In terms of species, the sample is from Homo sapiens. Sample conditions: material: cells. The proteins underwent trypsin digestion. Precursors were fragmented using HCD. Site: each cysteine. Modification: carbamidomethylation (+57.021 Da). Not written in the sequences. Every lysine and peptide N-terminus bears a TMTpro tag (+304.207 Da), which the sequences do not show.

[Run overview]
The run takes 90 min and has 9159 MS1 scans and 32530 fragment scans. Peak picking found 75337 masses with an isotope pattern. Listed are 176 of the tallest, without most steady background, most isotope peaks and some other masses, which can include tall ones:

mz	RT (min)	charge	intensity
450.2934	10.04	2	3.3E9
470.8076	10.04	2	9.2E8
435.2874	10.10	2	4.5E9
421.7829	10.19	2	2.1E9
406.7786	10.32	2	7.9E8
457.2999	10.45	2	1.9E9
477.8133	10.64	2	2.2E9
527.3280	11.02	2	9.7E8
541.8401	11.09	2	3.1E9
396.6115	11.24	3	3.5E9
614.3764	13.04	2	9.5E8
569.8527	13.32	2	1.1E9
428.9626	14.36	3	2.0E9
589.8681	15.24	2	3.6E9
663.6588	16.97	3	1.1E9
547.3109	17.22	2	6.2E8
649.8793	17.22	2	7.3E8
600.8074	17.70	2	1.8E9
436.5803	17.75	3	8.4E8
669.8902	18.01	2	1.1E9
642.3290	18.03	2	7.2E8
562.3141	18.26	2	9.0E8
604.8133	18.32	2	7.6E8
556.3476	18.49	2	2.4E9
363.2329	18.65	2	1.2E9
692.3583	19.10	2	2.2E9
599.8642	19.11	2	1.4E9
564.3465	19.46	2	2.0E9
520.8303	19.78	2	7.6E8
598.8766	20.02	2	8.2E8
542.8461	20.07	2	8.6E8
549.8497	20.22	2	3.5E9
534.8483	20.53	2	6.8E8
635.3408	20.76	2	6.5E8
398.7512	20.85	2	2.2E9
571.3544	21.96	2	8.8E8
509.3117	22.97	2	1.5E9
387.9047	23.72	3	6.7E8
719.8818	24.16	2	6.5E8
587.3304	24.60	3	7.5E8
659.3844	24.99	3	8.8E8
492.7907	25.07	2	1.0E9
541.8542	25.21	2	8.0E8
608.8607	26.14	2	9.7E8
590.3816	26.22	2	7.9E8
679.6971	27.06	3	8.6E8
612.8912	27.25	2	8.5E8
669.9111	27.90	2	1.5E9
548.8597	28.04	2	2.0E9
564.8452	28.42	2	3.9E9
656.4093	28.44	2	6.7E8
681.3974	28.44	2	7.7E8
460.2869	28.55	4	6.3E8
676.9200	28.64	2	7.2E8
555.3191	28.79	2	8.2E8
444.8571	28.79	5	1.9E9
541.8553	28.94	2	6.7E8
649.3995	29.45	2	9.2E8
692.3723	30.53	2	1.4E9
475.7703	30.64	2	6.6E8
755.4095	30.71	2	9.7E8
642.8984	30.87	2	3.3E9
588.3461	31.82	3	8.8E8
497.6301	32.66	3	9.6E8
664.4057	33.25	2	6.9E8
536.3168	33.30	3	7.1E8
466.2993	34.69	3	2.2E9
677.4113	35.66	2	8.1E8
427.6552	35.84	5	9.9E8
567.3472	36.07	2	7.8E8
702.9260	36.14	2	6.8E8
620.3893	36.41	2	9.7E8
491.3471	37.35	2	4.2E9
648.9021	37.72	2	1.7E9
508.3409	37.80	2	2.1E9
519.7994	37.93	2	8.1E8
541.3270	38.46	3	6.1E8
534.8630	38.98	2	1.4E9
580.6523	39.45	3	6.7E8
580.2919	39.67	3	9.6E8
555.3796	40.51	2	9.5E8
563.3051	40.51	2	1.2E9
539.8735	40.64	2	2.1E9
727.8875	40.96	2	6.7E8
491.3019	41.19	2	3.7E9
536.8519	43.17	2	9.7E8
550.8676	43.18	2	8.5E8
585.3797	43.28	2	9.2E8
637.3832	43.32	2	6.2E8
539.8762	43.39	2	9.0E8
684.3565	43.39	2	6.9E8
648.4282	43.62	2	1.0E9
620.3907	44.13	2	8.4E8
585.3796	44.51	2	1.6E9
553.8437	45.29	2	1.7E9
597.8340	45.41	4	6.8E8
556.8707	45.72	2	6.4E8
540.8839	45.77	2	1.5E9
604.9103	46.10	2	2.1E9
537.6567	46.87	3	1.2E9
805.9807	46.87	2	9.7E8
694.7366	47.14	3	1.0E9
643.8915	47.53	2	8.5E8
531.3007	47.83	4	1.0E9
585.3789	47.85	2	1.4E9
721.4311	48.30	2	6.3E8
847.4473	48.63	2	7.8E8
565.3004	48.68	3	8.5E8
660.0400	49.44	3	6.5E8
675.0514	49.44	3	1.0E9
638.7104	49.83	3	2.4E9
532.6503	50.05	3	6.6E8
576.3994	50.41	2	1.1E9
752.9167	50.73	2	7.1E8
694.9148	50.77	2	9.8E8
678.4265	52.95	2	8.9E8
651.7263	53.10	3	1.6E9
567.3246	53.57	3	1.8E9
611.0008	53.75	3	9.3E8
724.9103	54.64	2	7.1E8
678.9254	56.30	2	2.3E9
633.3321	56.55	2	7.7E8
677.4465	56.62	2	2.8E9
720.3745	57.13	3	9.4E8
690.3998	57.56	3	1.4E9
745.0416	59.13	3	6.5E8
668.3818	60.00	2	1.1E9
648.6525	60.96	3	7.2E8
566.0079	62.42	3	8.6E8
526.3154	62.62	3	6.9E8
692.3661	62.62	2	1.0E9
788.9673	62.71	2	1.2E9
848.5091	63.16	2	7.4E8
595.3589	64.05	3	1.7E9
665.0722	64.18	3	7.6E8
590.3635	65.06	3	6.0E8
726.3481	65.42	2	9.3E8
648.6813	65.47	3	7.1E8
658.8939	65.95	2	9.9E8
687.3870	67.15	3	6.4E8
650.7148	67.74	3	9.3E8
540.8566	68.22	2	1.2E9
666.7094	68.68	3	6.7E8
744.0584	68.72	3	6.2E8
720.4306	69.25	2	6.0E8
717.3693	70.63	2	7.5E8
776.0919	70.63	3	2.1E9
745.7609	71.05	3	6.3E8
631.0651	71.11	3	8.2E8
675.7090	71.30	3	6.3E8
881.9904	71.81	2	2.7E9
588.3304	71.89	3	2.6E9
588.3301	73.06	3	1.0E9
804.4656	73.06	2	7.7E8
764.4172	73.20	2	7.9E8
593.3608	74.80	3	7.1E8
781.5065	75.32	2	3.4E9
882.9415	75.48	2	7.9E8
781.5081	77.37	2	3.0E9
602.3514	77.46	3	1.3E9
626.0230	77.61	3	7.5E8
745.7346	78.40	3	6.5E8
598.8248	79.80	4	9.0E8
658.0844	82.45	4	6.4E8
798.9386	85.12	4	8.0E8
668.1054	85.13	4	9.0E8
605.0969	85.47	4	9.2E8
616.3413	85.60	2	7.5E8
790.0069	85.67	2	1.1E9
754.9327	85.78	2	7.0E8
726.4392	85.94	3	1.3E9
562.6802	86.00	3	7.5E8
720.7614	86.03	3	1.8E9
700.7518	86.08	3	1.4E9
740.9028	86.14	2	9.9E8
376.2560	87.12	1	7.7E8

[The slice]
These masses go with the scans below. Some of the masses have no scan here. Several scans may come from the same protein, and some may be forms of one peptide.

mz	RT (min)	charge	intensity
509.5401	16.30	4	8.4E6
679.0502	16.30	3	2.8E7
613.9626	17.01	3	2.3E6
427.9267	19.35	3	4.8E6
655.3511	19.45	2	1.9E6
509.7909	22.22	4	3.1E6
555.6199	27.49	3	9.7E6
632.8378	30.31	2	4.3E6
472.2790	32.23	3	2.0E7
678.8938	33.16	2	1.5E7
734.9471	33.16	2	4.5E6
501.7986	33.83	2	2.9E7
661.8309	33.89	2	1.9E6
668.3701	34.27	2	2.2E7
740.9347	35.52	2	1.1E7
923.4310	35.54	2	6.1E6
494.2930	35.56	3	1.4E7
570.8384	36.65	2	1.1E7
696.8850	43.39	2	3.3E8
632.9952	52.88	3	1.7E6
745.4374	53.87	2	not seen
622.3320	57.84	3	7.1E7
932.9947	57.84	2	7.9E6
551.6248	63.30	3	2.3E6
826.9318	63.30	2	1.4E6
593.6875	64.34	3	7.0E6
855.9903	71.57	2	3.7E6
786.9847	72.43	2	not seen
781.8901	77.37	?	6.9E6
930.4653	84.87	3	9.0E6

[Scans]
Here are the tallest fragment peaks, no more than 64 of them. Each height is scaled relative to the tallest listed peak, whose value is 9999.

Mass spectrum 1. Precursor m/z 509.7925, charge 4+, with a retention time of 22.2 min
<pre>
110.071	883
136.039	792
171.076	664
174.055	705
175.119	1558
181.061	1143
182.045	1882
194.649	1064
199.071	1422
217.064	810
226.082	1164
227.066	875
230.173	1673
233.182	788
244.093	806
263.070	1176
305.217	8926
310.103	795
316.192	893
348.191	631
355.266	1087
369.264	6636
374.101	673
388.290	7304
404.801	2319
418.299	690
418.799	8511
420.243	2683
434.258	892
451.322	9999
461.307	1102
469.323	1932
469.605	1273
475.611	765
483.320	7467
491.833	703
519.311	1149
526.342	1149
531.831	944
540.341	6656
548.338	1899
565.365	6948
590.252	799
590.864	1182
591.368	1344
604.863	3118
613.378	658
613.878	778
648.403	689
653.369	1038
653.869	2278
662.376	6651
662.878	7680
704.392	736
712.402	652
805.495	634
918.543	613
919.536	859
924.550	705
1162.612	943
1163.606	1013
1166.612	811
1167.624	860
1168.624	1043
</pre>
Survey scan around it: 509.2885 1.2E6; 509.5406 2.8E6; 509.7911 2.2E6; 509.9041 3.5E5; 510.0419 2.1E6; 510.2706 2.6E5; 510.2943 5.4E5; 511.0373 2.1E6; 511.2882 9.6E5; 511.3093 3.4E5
Rank 1: KVENEDM[Oxidation]NK as its M+1 isotope - 0.90
Protein: Septin-2 (SEPTIN2, Q15019)
Matched peaks: 451.32 -> y1; 565.37 -> y2; 712.40 -> y3; 369.26 -> b1 2+; 418.80 -> b2 2+; 483.32 -> b3 2+; 540.34 -> b4 2+; 604.86 -> b5 2+; 662.38 -> b6 2+; 548.34 -> y2-NH3; 648.40 -> y3-CH4SO; 348.19 -> y3-NH3 2+; 531.83 -> b4-NH3 2+; 653.37 -> b6-H2O 2+; 653.87 -> b6-NH3 2+; 226.08 -> internal EN-H2O; 244.09 -> internal EN; 263.07 -> internal DM[Oxidation]; 305.22 -> tag ion; 662.88 -> b6 2+ isotope

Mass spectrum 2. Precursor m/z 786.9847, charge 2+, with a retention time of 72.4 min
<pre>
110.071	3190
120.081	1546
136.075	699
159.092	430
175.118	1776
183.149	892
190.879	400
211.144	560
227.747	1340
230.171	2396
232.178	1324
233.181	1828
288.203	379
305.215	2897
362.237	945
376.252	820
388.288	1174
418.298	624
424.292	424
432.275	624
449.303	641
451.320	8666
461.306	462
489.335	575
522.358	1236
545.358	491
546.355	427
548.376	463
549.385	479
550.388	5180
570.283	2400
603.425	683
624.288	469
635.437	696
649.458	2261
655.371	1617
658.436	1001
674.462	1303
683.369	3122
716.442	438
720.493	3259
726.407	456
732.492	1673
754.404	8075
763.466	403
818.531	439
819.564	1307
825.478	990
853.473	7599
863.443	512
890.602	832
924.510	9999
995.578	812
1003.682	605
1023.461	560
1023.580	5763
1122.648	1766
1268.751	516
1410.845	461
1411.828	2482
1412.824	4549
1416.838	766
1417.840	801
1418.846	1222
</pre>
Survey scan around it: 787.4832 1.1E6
Rank 1: no reliable match

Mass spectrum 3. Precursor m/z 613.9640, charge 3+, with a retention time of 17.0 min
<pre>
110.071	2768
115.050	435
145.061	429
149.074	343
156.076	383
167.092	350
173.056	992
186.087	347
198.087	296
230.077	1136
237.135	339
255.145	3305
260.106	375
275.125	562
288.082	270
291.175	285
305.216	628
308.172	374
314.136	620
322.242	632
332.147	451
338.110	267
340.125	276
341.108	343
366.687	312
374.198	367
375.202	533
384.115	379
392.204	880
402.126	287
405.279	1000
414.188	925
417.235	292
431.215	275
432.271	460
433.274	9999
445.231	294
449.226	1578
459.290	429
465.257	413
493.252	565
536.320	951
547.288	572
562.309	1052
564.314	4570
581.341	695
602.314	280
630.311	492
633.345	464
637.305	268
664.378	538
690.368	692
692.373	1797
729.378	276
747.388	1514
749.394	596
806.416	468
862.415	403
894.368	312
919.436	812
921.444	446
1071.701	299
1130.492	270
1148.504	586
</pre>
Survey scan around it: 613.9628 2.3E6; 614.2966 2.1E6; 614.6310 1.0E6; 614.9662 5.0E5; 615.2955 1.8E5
Rank 1: QMQGGDGDGGALGHHV - 0.99
Protein: Septin-2 (SEPTIN2, Q15019)
Matched peaks: 255.15 -> y2; 392.20 -> y3; 449.23 -> y4; 562.31 -> y5; 633.35 -> y6; 690.37 -> y7; 747.39 -> y8; 374.20 -> y8 2+; 862.42 -> y9; 919.44 -> y10; 1148.50 -> y13; 433.27 -> b1; 564.31 -> b2; 692.37 -> b3; 749.39 -> b4; 806.42 -> b5; 921.44 -> b6; 237.14 -> y2-H2O; 431.22 -> y4-H2O; 1130.49 -> y13-H2O; 547.29 -> b2-NH3; 405.28 -> a1; 536.32 -> a2; 664.38 -> a3; 115.05 -> internal GG; 145.06 -> internal GD-CO; 173.06 -> internal GD; 186.09 -> internal QG; 230.08 -> internal GGD; 260.11 -> internal MQ; 275.13 -> internal HH; 288.08 -> internal DGD; 308.17 -> internal LGH; 332.15 -> internal GHH; 445.23 -> internal LGHH; 110.07 -> imm H; 305.22 -> tag ion

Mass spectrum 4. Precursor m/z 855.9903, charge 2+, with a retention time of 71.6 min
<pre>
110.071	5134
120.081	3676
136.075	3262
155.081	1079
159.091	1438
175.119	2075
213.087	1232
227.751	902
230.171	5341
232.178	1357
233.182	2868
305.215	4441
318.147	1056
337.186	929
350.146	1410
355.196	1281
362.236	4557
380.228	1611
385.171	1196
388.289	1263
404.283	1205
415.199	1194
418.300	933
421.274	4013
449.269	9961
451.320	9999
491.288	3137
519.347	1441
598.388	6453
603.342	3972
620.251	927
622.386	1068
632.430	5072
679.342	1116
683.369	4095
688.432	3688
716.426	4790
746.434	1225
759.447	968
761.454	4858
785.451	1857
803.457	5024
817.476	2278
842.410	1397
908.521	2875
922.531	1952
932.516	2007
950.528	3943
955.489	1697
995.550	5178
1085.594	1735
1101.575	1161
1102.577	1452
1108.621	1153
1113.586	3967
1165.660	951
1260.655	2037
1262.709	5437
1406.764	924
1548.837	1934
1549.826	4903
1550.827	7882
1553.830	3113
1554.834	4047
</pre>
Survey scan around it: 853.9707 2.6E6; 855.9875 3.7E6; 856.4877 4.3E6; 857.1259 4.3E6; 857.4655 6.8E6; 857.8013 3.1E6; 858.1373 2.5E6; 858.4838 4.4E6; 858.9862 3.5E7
Rank 1: GSPGLSFYFK - 0.99
Protein: Beta-mannosidase (MANBA, O00462)
Matched peaks: 451.32 -> y1; 598.39 -> y2; 761.45 -> y3; 908.52 -> y4; 995.55 -> y5; 1165.66 -> y7; 1262.71 -> y8; 362.24 -> b1; 449.27 -> b2; 603.34 -> b4; 716.43 -> b5; 803.46 -> b6; 950.53 -> b7; 1113.59 -> b8; 1260.66 -> b9; 785.45 -> b6-H2O; 932.52 -> b7-H2O; 421.27 -> a2; 688.43 -> a5; 922.53 -> a7; 1085.59 -> a8; 155.08 -> internal PG; 355.20 -> internal SPGL; 120.08 -> imm F; 136.08 -> imm Y; 305.22 -> tag ion

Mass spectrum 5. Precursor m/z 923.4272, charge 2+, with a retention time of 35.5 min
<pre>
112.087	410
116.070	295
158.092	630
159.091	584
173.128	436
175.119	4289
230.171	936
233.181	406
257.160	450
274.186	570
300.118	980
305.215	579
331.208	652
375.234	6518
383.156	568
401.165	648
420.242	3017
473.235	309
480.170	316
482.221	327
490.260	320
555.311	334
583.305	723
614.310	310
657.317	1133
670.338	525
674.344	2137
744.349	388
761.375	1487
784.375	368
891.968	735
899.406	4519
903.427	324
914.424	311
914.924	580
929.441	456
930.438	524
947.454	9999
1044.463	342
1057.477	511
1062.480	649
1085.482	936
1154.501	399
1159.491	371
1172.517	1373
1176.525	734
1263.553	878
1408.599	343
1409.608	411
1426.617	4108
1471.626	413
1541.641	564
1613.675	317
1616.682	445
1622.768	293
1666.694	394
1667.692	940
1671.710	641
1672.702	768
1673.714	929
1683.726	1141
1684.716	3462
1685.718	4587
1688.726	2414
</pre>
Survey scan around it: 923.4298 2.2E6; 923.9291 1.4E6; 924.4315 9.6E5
Rank 1: DYSNDWSPSDTVR - 0.99
Protein: Spermatogenesis-defective protein 39 homolog (VIPAS39, Q9H9C1)
Matched peaks: 175.12 -> y1; 274.19 -> y2; 375.23 -> y3; 490.26 -> y4; 674.34 -> y6; 761.38 -> y7; 947.45 -> y8; 1062.48 -> y9; 1176.53 -> y10; 1263.55 -> y11; 1426.62 -> y12; 420.24 -> b1; 583.31 -> b2; 670.34 -> b3; 784.38 -> b4; 899.41 -> b5; 1085.48 -> b6; 1172.52 -> b7; 1471.63 -> b10; 158.09 -> y1-NH3; 257.16 -> y2-NH3; 473.24 -> y4-NH3; 657.32 -> y6-NH3; 744.35 -> y7-NH3; 929.44 -> y8-H2O; 1044.46 -> y9-H2O; 1159.49 -> y10-NH3; 1408.60 -> y12-H2O; 1154.50 -> b7-H2O; 555.31 -> a2; 914.42 -> prec-H2O 2+; 914.92 -> prec-NH3 2+; 300.12 -> internal PSD; 401.17 -> internal PSDT; 480.17 -> internal YSND; 112.09 -> imm R-NH3; 159.09 -> imm W; 305.22 -> tag ion; 930.44 -> y8-H2O isotope; 1409.61 -> y12-H2O isotope

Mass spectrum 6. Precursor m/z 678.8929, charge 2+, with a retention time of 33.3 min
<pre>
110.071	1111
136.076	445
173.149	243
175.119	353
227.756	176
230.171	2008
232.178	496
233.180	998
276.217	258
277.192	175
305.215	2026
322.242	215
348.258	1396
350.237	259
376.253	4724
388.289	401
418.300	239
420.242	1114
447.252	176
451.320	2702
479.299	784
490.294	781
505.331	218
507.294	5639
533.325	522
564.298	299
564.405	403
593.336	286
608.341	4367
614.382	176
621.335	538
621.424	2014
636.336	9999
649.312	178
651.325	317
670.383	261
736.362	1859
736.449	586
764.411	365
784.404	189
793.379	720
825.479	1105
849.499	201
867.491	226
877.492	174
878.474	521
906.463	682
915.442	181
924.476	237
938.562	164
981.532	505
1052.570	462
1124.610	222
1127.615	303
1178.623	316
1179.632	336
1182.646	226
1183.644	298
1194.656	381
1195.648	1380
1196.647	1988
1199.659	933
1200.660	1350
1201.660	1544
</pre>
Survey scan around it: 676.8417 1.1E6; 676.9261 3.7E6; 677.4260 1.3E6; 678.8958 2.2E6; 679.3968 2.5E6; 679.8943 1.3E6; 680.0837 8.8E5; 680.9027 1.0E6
Rank 1: ANMDGLK - 0.99
Protein: Signal recognition particle 14 kDa protein (SRP14, P37108)
Matched peaks: 451.32 -> y1; 564.41 -> y2; 621.42 -> y3; 736.45 -> y4; 867.49 -> y5; 981.53 -> y6; 376.25 -> b1; 490.29 -> b2; 621.34 -> b3; 736.36 -> b4; 793.38 -> b5; 906.46 -> b6; 348.26 -> a1; 593.34 -> a3; 878.47 -> a6; 670.38 -> prec-NH3 2+; 305.22 -> tag ion

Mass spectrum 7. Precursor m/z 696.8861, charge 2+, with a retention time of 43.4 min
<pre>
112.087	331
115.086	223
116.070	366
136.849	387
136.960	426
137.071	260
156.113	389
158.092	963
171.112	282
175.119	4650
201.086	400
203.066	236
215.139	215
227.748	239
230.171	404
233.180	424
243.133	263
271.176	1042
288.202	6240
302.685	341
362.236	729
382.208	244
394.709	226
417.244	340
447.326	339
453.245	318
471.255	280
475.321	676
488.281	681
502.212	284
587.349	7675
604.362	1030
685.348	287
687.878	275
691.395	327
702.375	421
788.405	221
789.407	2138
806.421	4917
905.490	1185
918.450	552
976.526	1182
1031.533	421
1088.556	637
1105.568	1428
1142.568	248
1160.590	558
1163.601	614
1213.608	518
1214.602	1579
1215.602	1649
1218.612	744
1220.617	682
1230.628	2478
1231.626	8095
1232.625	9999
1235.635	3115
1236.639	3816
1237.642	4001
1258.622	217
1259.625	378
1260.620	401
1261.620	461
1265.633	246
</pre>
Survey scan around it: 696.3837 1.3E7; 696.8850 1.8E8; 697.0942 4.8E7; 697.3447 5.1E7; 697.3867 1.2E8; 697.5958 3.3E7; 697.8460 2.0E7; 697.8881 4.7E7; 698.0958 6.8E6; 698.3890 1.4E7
Rank 1: GLESDVAELR - 0.99
Protein: Lamin-B2 (LMNB2, Q03252)
Matched peaks: 175.12 -> y1; 288.20 -> y2; 417.24 -> y3; 488.28 -> y4; 587.35 -> y5; 702.38 -> y6; 789.41 -> y7; 918.45 -> y8; 1031.53 -> y9; 362.24 -> b1; 475.32 -> b2; 604.36 -> b3; 691.40 -> b4; 806.42 -> b5; 905.49 -> b6; 976.53 -> b7; 1105.57 -> b8; 158.09 -> y1-NH3; 271.18 -> y2-NH3; 471.26 -> y4-NH3; 685.35 -> y6-NH3; 788.41 -> b5-H2O; 447.33 -> a2; 687.88 -> prec-H2O 2+; 171.11 -> internal VA; 201.09 -> internal AE; 203.07 -> internal SD; 215.14 -> internal LE-CO; 243.13 -> internal LE; 112.09 -> imm R-NH3

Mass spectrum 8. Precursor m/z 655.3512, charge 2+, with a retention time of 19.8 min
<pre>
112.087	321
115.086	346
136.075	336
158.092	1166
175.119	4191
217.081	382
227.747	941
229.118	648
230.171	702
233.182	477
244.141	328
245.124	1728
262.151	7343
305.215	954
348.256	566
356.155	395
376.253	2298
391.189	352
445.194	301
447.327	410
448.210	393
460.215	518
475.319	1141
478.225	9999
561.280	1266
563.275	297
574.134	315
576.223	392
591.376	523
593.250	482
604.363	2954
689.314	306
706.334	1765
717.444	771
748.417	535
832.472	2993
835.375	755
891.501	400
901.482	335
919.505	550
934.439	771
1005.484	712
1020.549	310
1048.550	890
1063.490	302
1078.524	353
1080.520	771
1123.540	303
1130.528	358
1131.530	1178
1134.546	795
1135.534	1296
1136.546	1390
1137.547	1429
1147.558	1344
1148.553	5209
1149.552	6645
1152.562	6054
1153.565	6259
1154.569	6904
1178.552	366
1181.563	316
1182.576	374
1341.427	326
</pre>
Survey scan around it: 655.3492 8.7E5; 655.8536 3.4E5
Rank 1: AVELDSESR - 0.99
Protein: MIT domain-containing protein 1 (MITD1, Q8WV92)
Matched peaks: 175.12 -> y1; 262.15 -> y2; 391.19 -> y3; 478.23 -> y4; 593.25 -> y5; 706.33 -> y6; 835.38 -> y7; 934.44 -> y8; 376.25 -> b1; 475.32 -> b2; 604.36 -> b3; 717.44 -> b4; 832.47 -> b5; 919.51 -> b6; 1048.55 -> b7; 158.09 -> y1-NH3; 244.14 -> y2-H2O; 245.12 -> y2-NH3; 460.22 -> y4-H2O; 576.22 -> y5-NH3; 689.31 -> y6-NH3; 901.48 -> b6-H2O; 348.26 -> a1; 447.33 -> a2; 1020.55 -> a7; 217.08 -> internal SE; 229.12 -> internal VE; 445.19 -> internal ELDS; 112.09 -> imm R-NH3; 305.22 -> tag ion

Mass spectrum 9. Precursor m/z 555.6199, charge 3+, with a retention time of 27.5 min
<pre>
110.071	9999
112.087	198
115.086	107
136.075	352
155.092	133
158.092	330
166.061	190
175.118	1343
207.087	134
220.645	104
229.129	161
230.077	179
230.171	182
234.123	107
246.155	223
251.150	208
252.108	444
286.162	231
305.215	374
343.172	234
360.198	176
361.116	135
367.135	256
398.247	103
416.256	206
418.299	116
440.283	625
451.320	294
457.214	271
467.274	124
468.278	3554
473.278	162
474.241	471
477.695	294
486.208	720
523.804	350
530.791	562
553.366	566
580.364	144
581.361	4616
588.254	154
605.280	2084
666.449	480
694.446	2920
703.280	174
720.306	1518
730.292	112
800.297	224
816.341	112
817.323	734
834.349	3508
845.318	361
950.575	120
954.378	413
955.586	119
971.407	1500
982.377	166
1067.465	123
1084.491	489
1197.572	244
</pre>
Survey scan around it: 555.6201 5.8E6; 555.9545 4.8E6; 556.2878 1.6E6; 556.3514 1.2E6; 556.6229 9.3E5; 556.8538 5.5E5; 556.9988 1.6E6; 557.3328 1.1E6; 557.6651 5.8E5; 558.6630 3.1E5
Rank 1: YLLHNDMNNAR - 0.99
Protein: COP9 signalosome complex subunit 8 (COPS8, Q99627)
Matched peaks: 175.12 -> y1; 246.16 -> y2; 360.20 -> y3; 474.24 -> y4; 605.28 -> y5; 720.31 -> y6; 834.35 -> y7; 971.41 -> y8; 486.21 -> y8 2+; 1084.49 -> y9; 1197.57 -> y10; 468.28 -> b1; 581.36 -> b2; 694.45 -> b3; 416.26 -> b4 2+; 473.28 -> b5 2+; 530.79 -> b6 2+; 158.09 -> y1-NH3; 229.13 -> y2-NH3; 343.17 -> y3-NH3; 457.21 -> y4-NH3; 588.25 -> y5-NH3; 703.28 -> y6-NH3; 816.34 -> y7-H2O; 817.32 -> y7-NH3; 954.38 -> y8-NH3; 477.70 -> y8-NH3 2+; 1067.47 -> y9-NH3; 440.28 -> a1; 553.37 -> a2; 666.45 -> a3; 230.08 -> internal ND; 251.15 -> internal LH; 252.11 -> internal HN; 361.12 -> internal NDM; 367.14 -> internal HND; 110.07 -> imm H; 112.09 -> imm R-NH3; 136.08 -> imm Y; 305.22 -> tag ion

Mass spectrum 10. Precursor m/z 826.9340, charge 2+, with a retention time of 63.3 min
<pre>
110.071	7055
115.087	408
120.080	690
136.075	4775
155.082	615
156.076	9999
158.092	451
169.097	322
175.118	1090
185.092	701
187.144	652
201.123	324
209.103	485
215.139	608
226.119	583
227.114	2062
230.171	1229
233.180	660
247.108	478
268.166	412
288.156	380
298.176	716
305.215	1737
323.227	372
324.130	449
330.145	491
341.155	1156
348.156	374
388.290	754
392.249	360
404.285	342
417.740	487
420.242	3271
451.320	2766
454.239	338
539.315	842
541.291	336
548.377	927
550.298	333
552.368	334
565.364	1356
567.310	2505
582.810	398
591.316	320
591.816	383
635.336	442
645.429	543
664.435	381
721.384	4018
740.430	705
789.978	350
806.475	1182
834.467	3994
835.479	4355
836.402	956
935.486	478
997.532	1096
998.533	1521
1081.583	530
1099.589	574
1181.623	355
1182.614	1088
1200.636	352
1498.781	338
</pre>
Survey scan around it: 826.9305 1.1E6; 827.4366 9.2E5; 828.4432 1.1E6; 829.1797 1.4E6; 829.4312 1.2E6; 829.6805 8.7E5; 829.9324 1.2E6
Rank 1: DFPGIYTTINAH - 0.99
Protein: COP9 signalosome complex subunit 8 (COPS8, Q99627)
Matched peaks: 156.08 -> y1; 227.11 -> y2; 341.16 -> y3; 454.24 -> y4; 420.24 -> b1; 567.31 -> b2; 721.38 -> b4; 834.47 -> b5; 997.53 -> b6; 209.10 -> y2-H2O; 324.13 -> y3-NH3; 1181.62 -> b8-H2O; 392.25 -> a1; 539.32 -> a2; 806.48 -> a5; 155.08 -> internal PG; 187.14 -> internal TI-CO; 215.14 -> internal TI; 268.17 -> internal PGI; 110.07 -> imm H; 120.08 -> imm F; 136.08 -> imm Y; 305.22 -> tag ion

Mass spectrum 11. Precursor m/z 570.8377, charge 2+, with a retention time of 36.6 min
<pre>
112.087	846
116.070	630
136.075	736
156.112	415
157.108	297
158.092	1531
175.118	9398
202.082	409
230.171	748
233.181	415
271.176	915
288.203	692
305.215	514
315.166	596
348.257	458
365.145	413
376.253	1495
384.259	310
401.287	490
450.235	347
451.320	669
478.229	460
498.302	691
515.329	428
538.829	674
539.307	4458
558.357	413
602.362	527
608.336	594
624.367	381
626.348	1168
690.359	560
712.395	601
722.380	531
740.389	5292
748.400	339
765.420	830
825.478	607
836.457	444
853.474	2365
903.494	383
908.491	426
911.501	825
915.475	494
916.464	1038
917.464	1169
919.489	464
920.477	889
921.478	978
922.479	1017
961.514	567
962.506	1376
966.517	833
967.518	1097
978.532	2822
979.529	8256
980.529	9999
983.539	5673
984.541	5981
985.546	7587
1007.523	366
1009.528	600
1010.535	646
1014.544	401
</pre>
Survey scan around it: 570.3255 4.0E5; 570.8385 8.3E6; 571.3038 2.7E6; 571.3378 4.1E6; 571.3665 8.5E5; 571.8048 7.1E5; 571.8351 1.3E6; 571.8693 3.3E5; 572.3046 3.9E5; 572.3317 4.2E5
Rank 1: AYSNLLR - 0.99
Protein: Signal recognition particle 14 kDa protein (SRP14, P37108) (or a close relative)
Matched peaks: 175.12 -> y1; 288.20 -> y2; 401.29 -> y3; 515.33 -> y4; 602.36 -> y5; 765.42 -> y6; 376.25 -> b1; 626.35 -> b3; 740.39 -> b4; 853.47 -> b5; 157.11 -> y1-H2O; 158.09 -> y1-NH3; 271.18 -> y2-NH3; 384.26 -> y3-NH3; 498.30 -> y4-NH3; 748.40 -> y6-NH3; 608.34 -> b3-H2O; 722.38 -> b4-H2O; 836.46 -> b5-NH3; 348.26 -> a1; 712.40 -> a4; 825.48 -> a5; 315.17 -> internal SNL; 365.15 -> internal YSN; 478.23 -> internal YSNL; 112.09 -> imm R-NH3; 136.08 -> imm Y; 305.22 -> tag ion

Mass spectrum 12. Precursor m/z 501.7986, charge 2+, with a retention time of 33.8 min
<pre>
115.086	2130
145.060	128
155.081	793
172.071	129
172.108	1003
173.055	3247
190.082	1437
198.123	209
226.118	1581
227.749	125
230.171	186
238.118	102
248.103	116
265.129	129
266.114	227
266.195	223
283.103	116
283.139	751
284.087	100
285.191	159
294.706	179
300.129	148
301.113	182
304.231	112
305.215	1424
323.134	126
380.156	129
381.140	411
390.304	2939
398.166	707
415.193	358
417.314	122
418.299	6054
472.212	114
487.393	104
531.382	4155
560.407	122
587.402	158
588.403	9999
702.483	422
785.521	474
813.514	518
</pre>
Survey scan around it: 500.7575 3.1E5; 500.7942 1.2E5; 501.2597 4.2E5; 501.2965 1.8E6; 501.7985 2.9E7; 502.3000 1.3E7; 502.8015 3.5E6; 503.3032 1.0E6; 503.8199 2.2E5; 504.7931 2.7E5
Rank 1: ILGPQGN - 0.90
Protein: KH domain-containing, RNA-binding, signal transduction-associated protein 1 (KHDRBS1, Q07666)
Matched peaks: 190.08 -> y2; 415.19 -> y4; 472.21 -> y5; 418.30 -> b1; 531.38 -> b2; 588.40 -> b3; 813.51 -> b5; 172.07 -> y2-H2O; 173.06 -> y2-NH3; 300.13 -> y3-H2O; 301.11 -> y3-NH3; 398.17 -> y4-NH3; 390.30 -> a1; 560.41 -> a3; 785.52 -> a5; 155.08 -> internal GP; 198.12 -> internal PQ-CO; 226.12 -> internal PQ; 283.14 -> internal GPQ; 305.22 -> tag ion

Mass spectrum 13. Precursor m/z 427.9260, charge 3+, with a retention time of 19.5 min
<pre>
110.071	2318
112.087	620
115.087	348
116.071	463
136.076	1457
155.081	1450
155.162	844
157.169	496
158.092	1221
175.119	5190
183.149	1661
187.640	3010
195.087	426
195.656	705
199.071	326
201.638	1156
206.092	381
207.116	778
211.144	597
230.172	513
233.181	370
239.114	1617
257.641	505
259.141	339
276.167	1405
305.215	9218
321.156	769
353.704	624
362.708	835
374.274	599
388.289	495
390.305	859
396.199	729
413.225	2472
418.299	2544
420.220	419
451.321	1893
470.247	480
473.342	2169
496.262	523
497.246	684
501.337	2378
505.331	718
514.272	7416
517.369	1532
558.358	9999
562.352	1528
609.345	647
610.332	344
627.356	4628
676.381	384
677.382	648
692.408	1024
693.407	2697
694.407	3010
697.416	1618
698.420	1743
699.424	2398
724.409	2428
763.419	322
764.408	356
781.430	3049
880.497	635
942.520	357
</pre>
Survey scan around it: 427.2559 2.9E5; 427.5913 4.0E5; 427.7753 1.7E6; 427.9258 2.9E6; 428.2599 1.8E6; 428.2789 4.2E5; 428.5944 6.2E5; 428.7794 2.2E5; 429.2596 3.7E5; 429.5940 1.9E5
Rank 1: PVGPLTHTR - 0.99
Protein: SH3 domain-containing kinase-binding protein 1 (SH3KBP1, Q96B97)
Matched peaks: 175.12 -> y1; 276.17 -> y2; 413.23 -> y3; 207.12 -> y3 2+; 514.27 -> y4; 257.64 -> y4 2+; 627.36 -> y5; 724.41 -> y6; 362.71 -> y6 2+; 781.43 -> y7; 880.50 -> y8; 501.34 -> b2; 558.36 -> b3; 158.09 -> y1-NH3; 259.14 -> y2-NH3; 396.20 -> y3-NH3; 496.26 -> y4-H2O; 497.25 -> y4-NH3; 609.35 -> y5-H2O; 610.33 -> y5-NH3; 353.70 -> y6-H2O 2+; 763.42 -> y7-H2O; 764.41 -> y7-NH3; 374.27 -> a1; 473.34 -> a2; 155.08 -> internal GP; 183.15 -> internal PL-CO; 211.14 -> internal PL; 239.11 -> internal TH; 110.07 -> imm H; 112.09 -> imm R-NH3; 305.22 -> tag ion

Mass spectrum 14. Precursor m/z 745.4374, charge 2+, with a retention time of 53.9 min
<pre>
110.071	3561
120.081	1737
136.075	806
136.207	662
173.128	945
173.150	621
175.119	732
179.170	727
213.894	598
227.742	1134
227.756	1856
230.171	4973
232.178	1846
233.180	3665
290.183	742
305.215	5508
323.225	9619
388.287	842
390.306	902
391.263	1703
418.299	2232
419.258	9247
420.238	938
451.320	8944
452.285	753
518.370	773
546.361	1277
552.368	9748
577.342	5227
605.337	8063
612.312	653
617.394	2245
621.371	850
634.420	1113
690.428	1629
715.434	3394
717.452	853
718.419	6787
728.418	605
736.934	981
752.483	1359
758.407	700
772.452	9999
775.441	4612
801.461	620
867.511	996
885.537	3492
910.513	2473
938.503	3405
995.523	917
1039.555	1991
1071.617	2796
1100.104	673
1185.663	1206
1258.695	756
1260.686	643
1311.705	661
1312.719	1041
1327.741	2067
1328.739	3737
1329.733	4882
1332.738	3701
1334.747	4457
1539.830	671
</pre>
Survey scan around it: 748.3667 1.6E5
Rank 1: NWLGYTK - 0.99
Protein: Spermatogenesis-defective protein 39 homolog (VIPAS39, Q9H9C1)
Matched peaks: 451.32 -> y1; 552.37 -> y2; 715.43 -> y3; 772.45 -> y4; 885.54 -> y5; 1071.62 -> y6; 419.26 -> b1; 605.34 -> b2; 718.42 -> b3; 775.44 -> b4; 938.50 -> b5; 1039.56 -> b6; 391.26 -> a1; 577.34 -> a2; 690.43 -> a3; 910.51 -> a5; 136.08 -> imm Y; 305.22 -> tag ion

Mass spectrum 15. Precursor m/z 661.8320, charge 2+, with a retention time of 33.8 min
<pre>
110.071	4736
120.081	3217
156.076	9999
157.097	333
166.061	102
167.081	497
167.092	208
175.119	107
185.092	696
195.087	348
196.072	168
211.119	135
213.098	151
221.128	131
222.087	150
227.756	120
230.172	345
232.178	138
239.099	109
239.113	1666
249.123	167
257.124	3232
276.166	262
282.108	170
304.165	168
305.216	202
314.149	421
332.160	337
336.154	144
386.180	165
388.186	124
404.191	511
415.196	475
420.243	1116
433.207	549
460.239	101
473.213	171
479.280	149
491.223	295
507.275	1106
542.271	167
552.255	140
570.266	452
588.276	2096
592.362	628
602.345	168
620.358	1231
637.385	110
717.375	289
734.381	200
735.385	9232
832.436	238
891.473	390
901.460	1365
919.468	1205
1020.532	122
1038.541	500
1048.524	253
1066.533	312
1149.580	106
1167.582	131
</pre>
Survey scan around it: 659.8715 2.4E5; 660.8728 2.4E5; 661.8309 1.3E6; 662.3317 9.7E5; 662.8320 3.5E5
Rank 1: DSLDPSFTH - 0.99
Protein: KH domain-containing, RNA-binding, signal transduction-associated protein 1 (KHDRBS1, Q07666) (or a close relative)
Matched peaks: 156.08 -> y1; 257.12 -> y2; 404.19 -> y3; 491.22 -> y4; 588.28 -> y5; 420.24 -> b1; 507.28 -> b2; 620.36 -> b3; 735.39 -> b4; 832.44 -> b5; 919.47 -> b6; 1066.53 -> b7; 1167.58 -> b8; 239.11 -> y2-H2O; 386.18 -> y3-H2O; 473.21 -> y4-H2O; 570.27 -> y5-H2O; 602.35 -> b3-H2O; 717.38 -> b4-H2O; 901.46 -> b6-H2O; 1048.52 -> b7-H2O; 1149.58 -> b8-H2O; 479.28 -> a2; 592.36 -> a3; 891.47 -> a6; 1038.54 -> a7; 157.10 -> internal PS-CO; 167.08 -> internal PS-H2O; 185.09 -> internal PS; 221.13 -> internal FT-CO; 249.12 -> internal FT; 314.15 -> internal PSF-H2O; 332.16 -> internal PSF; 336.15 -> internal SFT; 433.21 -> internal PSFT; 110.07 -> imm H; 120.08 -> imm F; 305.22 -> tag ion

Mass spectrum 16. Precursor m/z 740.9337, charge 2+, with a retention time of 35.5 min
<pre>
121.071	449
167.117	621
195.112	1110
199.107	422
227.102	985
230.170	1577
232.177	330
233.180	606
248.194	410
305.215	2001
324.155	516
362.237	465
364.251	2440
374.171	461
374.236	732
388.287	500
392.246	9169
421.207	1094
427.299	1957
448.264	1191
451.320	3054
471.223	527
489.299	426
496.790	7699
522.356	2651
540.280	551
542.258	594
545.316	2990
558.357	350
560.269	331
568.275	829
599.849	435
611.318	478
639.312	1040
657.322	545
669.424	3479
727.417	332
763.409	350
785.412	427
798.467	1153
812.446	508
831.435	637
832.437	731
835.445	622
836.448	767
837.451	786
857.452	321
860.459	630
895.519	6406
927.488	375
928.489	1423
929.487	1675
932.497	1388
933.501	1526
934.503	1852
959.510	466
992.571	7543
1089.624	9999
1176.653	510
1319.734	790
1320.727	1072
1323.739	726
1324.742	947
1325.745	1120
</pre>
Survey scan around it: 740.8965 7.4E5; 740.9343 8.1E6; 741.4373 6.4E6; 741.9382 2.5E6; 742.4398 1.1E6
Rank 1: SPPPEFAK - 0.99
Protein: Importin subunit alpha-5 (KPNA1, P52294)
Matched peaks: 451.32 -> y1; 522.36 -> y2; 669.42 -> y3; 798.47 -> y4; 895.52 -> y5; 448.26 -> y5 2+; 992.57 -> y6; 496.79 -> y6 2+; 1089.62 -> y7; 545.32 -> y7 2+; 392.25 -> b1; 489.30 -> b2; 812.45 -> b5; 959.51 -> b6; 364.25 -> a1; 558.36 -> a3; 167.12 -> internal PP-CO; 195.11 -> internal PP; 199.11 -> internal PE-CO; 227.10 -> internal PE; 324.16 -> internal PPE; 374.17 -> internal PEF; 421.21 -> internal PPPE; 471.22 -> internal PPEF; 542.26 -> internal PPEFA; 568.28 -> internal PPPEF; 639.31 -> internal PPPEFA; 305.22 -> tag ion

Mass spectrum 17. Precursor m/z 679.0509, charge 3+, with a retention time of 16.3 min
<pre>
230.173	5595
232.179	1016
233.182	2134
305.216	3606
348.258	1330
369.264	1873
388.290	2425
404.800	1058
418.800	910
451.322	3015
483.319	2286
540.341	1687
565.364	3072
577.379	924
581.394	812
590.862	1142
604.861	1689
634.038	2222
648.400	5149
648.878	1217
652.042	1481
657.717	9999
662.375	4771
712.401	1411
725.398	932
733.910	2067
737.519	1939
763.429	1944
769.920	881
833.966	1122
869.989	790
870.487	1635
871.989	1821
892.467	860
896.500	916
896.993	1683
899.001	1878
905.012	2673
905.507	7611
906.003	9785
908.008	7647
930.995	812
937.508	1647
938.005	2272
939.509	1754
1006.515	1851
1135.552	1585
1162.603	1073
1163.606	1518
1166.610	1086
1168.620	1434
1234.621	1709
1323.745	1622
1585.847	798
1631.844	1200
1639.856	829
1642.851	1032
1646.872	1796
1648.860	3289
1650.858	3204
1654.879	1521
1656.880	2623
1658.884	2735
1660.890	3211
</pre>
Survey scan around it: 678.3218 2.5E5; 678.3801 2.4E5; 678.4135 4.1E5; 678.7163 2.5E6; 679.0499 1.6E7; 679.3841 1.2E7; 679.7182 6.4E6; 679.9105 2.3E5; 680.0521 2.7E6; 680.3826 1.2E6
Rank 1: KVENEDM[Oxidation]NK - 0.99
Protein: Septin-2 (SEPTIN2, Q15019)
Matched peaks: 451.32 -> y1; 565.36 -> y2; 712.40 -> y3; 737.52 -> b1; 369.26 -> b1 2+; 418.80 -> b2 2+; 483.32 -> b3 2+; 540.34 -> b4 2+; 604.86 -> b5 2+; 1323.75 -> b6; 662.38 -> b6 2+; 648.40 -> y3-CH4SO; 763.43 -> y4-CH4SO; 892.47 -> y5-CH4SO; 1006.52 -> y6-CH4SO; 1135.55 -> y7-CH4SO; 1234.62 -> y8-CH4SO; 657.72 -> prec-CH4SO 3+; 305.22 -> tag ion

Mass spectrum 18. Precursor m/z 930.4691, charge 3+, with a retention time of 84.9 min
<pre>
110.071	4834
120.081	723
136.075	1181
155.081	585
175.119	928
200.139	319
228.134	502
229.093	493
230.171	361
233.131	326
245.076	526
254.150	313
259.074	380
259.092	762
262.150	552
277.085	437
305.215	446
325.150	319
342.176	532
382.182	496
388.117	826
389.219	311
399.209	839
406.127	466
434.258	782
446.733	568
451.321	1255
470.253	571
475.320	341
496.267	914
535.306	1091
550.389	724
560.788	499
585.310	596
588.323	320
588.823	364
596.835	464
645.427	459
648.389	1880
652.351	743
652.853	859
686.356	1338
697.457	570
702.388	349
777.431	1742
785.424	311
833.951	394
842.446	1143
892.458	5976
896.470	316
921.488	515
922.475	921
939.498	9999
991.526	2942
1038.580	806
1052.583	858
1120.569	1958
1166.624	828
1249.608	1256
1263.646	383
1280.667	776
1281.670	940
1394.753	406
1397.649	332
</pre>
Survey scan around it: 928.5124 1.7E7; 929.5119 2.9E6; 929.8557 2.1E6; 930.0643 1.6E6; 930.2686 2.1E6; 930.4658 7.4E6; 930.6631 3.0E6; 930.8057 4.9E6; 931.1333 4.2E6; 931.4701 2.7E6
Rank 1: ETIEDVEEM[Oxidation]LNNLPGVTSVHSR - 0.99
Protein: 26S proteasome non-ATPase regulatory subunit 13 (PSMD13, Q9UNM6)
Matched peaks: 175.12 -> y1; 262.15 -> y2; 399.21 -> y3; 585.31 -> y5; 686.36 -> y6; 785.42 -> y7; 842.45 -> y8; 939.50 -> y9; 470.25 -> y9 2+; 1052.58 -> y10; 1166.62 -> y11; 1280.67 -> y12; 434.26 -> b1; 535.31 -> b2; 648.39 -> b3; 777.43 -> b4; 892.46 -> b5; 991.53 -> b6; 1120.57 -> b7; 1249.61 -> b8; 382.18 -> y3-NH3; 921.49 -> y9-H2O; 922.48 -> y9-NH3; 1263.65 -> y12-NH3; 155.08 -> internal PG; 200.14 -> internal LN-CO; 228.13 -> internal LN; 229.09 -> internal NN; 245.08 -> internal ED; 254.15 -> internal PGV; 259.07 -> internal EM[Oxidation]-H2O; 259.09 -> internal EE; 277.09 -> internal EM[Oxidation]; 342.18 -> internal LNN; 388.12 -> internal EEM[Oxidation]-H2O; 406.13 -> internal EEM[Oxidation]; 110.07 -> imm H; 305.22 -> tag ion; 1281.67 -> y12 isotope

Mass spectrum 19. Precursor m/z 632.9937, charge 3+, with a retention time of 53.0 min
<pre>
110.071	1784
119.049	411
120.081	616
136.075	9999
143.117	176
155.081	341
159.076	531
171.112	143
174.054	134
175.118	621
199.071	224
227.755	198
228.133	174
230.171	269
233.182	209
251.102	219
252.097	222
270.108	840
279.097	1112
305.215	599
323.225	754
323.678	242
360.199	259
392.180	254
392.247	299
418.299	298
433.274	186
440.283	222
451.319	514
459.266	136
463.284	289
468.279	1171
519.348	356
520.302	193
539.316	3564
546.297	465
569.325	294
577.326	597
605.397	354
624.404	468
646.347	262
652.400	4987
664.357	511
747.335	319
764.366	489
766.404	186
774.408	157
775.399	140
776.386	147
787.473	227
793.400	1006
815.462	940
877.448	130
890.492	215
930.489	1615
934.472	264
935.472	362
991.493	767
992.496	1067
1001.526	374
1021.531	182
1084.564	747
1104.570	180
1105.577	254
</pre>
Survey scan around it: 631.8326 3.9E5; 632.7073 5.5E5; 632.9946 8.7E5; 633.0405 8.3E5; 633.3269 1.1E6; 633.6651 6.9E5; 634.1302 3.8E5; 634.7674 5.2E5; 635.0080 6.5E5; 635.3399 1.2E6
Rank 1: SANSELGGIW[Dioxidation]SVGQR - 0.90
Protein: COP9 signalosome complex subunit 8 (COPS8, Q99627)
Matched peaks: 175.12 -> y1; 360.20 -> y3; 459.27 -> y4; 546.30 -> y5; 764.37 -> y6; 877.45 -> y7; 934.47 -> y8; 991.49 -> y9; 1104.57 -> y10; 392.25 -> b1; 463.28 -> b2; 577.33 -> b3; 664.36 -> b4; 793.40 -> b5; 747.34 -> y6-NH3; 646.35 -> b4-H2O; 305.22 -> tag ion

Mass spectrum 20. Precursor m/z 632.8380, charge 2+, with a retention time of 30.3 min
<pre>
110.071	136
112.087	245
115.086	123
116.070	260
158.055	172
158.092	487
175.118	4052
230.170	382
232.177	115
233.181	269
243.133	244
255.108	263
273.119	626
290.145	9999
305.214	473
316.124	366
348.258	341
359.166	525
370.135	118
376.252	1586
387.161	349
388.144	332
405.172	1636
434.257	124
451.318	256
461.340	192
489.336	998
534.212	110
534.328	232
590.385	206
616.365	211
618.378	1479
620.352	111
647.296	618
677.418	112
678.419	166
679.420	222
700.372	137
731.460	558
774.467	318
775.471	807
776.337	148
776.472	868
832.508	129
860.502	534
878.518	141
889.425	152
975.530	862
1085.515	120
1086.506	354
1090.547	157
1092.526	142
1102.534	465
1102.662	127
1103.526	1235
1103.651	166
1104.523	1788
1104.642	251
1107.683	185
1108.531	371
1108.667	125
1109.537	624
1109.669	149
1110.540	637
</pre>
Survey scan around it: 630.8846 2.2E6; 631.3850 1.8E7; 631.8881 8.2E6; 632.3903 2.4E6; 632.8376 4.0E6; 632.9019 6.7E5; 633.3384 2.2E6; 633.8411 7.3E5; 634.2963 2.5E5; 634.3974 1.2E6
Rank 1: ALELEN[Deamidated]DR - 0.99
Protein: Lamin-B2 (LMNB2, Q03252)
Matched peaks: 175.12 -> y1; 290.15 -> y2; 405.17 -> y3; 534.21 -> y4; 647.30 -> y5; 776.34 -> y6; 889.43 -> y7; 376.25 -> b1; 489.34 -> b2; 618.38 -> b3; 731.46 -> b4; 860.50 -> b5; 975.53 -> b6; 1090.55 -> b7; 158.09 -> y1-NH3; 273.12 -> y2-NH3; 387.16 -> y3-H2O; 388.14 -> y3-NH3; 348.26 -> a1; 461.34 -> a2; 590.39 -> a3; 832.51 -> a5; 243.13 -> internal LE; 112.09 -> imm R-NH3; 305.21 -> tag ion

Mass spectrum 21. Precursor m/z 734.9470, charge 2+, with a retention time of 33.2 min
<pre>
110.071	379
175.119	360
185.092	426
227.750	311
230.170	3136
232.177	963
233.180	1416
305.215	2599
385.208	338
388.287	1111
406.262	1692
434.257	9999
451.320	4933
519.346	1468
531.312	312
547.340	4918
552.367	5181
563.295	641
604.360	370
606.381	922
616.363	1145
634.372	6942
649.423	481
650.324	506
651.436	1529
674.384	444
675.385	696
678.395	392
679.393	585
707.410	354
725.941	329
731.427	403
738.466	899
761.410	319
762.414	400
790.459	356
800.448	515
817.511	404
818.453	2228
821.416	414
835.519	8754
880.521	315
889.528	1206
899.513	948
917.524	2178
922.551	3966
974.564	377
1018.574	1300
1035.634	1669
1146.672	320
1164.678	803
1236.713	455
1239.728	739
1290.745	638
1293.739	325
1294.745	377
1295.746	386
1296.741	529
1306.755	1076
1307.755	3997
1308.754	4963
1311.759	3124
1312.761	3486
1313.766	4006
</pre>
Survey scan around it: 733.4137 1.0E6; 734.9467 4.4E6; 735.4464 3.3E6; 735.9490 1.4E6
Rank 1: EISPSVTK - 0.99
Protein: RING1 and YY1-binding protein (RYBP, Q8N488)
Matched peaks: 451.32 -> y1; 552.37 -> y2; 651.44 -> y3; 738.47 -> y4; 835.52 -> y5; 922.55 -> y6; 1035.63 -> y7; 434.26 -> b1; 547.34 -> b2; 634.37 -> b3; 731.43 -> b4; 818.45 -> b5; 917.52 -> b6; 1018.57 -> b7; 817.51 -> y5-H2O; 616.36 -> b3-H2O; 800.45 -> b5-H2O; 899.51 -> b6-H2O; 406.26 -> a1; 519.35 -> a2; 606.38 -> a3; 790.46 -> a5; 889.53 -> a6; 725.94 -> prec-H2O 2+; 185.09 -> internal SP; 385.21 -> internal ISPS; 305.22 -> tag ion

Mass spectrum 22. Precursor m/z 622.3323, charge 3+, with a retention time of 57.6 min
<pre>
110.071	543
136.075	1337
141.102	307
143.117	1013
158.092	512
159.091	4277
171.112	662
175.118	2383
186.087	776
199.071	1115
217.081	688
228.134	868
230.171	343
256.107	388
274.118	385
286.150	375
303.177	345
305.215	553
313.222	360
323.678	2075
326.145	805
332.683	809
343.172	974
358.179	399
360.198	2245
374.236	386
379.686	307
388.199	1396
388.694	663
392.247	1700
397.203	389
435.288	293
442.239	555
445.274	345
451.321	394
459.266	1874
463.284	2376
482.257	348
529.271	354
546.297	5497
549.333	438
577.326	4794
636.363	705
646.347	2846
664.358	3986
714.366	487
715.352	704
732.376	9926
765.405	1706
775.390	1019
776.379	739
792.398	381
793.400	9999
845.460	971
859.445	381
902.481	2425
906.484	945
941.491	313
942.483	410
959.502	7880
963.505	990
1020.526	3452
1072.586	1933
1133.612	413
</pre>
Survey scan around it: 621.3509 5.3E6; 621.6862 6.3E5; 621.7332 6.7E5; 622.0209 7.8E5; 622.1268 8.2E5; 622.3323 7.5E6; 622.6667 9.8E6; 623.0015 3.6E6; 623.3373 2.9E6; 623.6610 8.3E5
Compared with scan 19, the neutral mass is about 31.98 Da lighter. Shared peaks include scan 19's b2, b3, b4, b5, y1, y3, y4 and y5. Shifted by that mass: scan 19's y6 to 732.38, y7 to 845.46, y8 to 902.48, y9 to 959.50, y10 to 1072.59.
Rank 1: SANSELGGIWSVGQR - 0.99
Protein: COP9 signalosome complex subunit 8 (COPS8, Q99627)
Matched peaks: 175.12 -> y1; 303.18 -> y2; 360.20 -> y3; 459.27 -> y4; 546.30 -> y5; 732.38 -> y6; 845.46 -> y7; 902.48 -> y8; 959.50 -> y9; 1072.59 -> y10; 392.25 -> b1; 463.28 -> b2; 577.33 -> b3; 664.36 -> b4; 793.40 -> b5; 906.48 -> b6; 963.51 -> b7; 1020.53 -> b8; 1133.61 -> b9; 158.09 -> y1-NH3; 286.15 -> y2-NH3; 343.17 -> y3-NH3; 442.24 -> y4-NH3; 529.27 -> y5-NH3; 714.37 -> y6-H2O; 715.35 -> y6-NH3; 358.18 -> y6-NH3 2+; 941.49 -> y9-H2O; 942.48 -> y9-NH3; 445.27 -> b2-H2O; 646.35 -> b4-H2O; 775.39 -> b5-H2O; 776.38 -> b5-NH3; 435.29 -> a2; 549.33 -> a3; 636.36 -> a4; 765.41 -> a5; 143.12 -> internal LG-CO; 171.11 -> internal LG; 186.09 -> internal AN; 199.07 -> internal SE-H2O; 217.08 -> internal SE; 228.13 -> internal LGG; 256.11 -> internal WS-H2O; 274.12 -> internal WS; 159.09 -> imm W; 305.22 -> tag ion

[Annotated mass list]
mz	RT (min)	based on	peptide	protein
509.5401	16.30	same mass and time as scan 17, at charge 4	KVENEDM[Oxidation]NK	SEPTIN2
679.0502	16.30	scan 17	KVENEDM[Oxidation]NK	SEPTIN2
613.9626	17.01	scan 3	QMQGGDGDGGALGHHV	SEPTIN2
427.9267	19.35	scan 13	PVGPLTHTR	SH3KBP1
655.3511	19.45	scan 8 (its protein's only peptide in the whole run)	AVELDSESR	MITD1 (rests on one peptide)
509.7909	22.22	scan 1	KVENEDM[Oxidation]NK as its M+1 isotope	SEPTIN2
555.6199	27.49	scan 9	YLLHNDMNNAR	COPS8
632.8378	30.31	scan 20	ALELEN[Deamidated]DR	LMNB2
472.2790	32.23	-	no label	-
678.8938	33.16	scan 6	ANMDGLK	SRP14
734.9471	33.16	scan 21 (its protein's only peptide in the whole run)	EISPSVTK	RYBP (rests on one peptide)
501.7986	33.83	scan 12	ILGPQGN	KHDRBS1
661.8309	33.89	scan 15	DSLDPSFTH	KHDRBS1 (or a close relative)
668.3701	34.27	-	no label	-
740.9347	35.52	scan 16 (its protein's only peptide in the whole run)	SPPPEFAK	KPNA1 (rests on one peptide)
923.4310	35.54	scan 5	DYSNDWSPSDTVR	VIPAS39
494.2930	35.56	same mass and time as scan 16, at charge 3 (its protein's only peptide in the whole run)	SPPPEFAK	KPNA1 (rests on one peptide)
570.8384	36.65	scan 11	AYSNLLR	SRP14 (or a close relative)
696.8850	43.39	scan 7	GLESDVAELR	LMNB2
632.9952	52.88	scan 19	SANSELGGIW[Dioxidation]SVGQR	COPS8
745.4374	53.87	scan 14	NWLGYTK	VIPAS39
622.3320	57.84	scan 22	SANSELGGIWSVGQR	COPS8
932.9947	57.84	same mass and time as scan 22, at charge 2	SANSELGGIWSVGQR	COPS8
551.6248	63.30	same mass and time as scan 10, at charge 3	DFPGIYTTINAH	COPS8
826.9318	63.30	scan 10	DFPGIYTTINAH	COPS8
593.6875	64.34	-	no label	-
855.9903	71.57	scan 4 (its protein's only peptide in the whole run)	GSPGLSFYFK	MANBA (rests on one peptide)
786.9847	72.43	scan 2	no label	-
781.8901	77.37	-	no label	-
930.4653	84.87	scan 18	ETIEDVEEM[Oxidation]LNNLPGVTSVHSR	PSMD13

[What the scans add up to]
- Scans 1, 3 and 17: 2 peptides of Septin-2 (SEPTIN2, Q15019). These scans cover residues 310-318 and 346-361 of its 361 residues.
- Scans 5 and 14: 2 peptides of Spermatogenesis-defective protein 39 homolog (VIPAS39, Q9H9C1). These scans cover residues 150-162 and 394-400 of its 493 residues.
- Scans 6 and 11: 2 peptides of Signal recognition particle 14 kDa protein (SRP14, P37108). These scans cover residues 82-95 of its 136 residues. 1 of the peptides could also come from a close relative.
- Scans 7 and 20: 2 peptides of Lamin-B2 (LMNB2, Q03252). These scans cover residues 66-73 and 172-181 of its 620 residues.
- Scans 9, 10, 19 and 22: 3 peptides of COP9 signalosome complex subunit 8 (COPS8, Q99627). These scans cover residues 44-54, 66-80 and 85-96 of its 209 residues.
- Scans 12 and 15: 2 peptides of KH domain-containing, RNA-binding, signal transduction-associated protein 1 (KHDRBS1, Q07666). These scans cover residues 112-120 and 176-182 of its 443 residues. 1 of the peptides could also come from a close relative.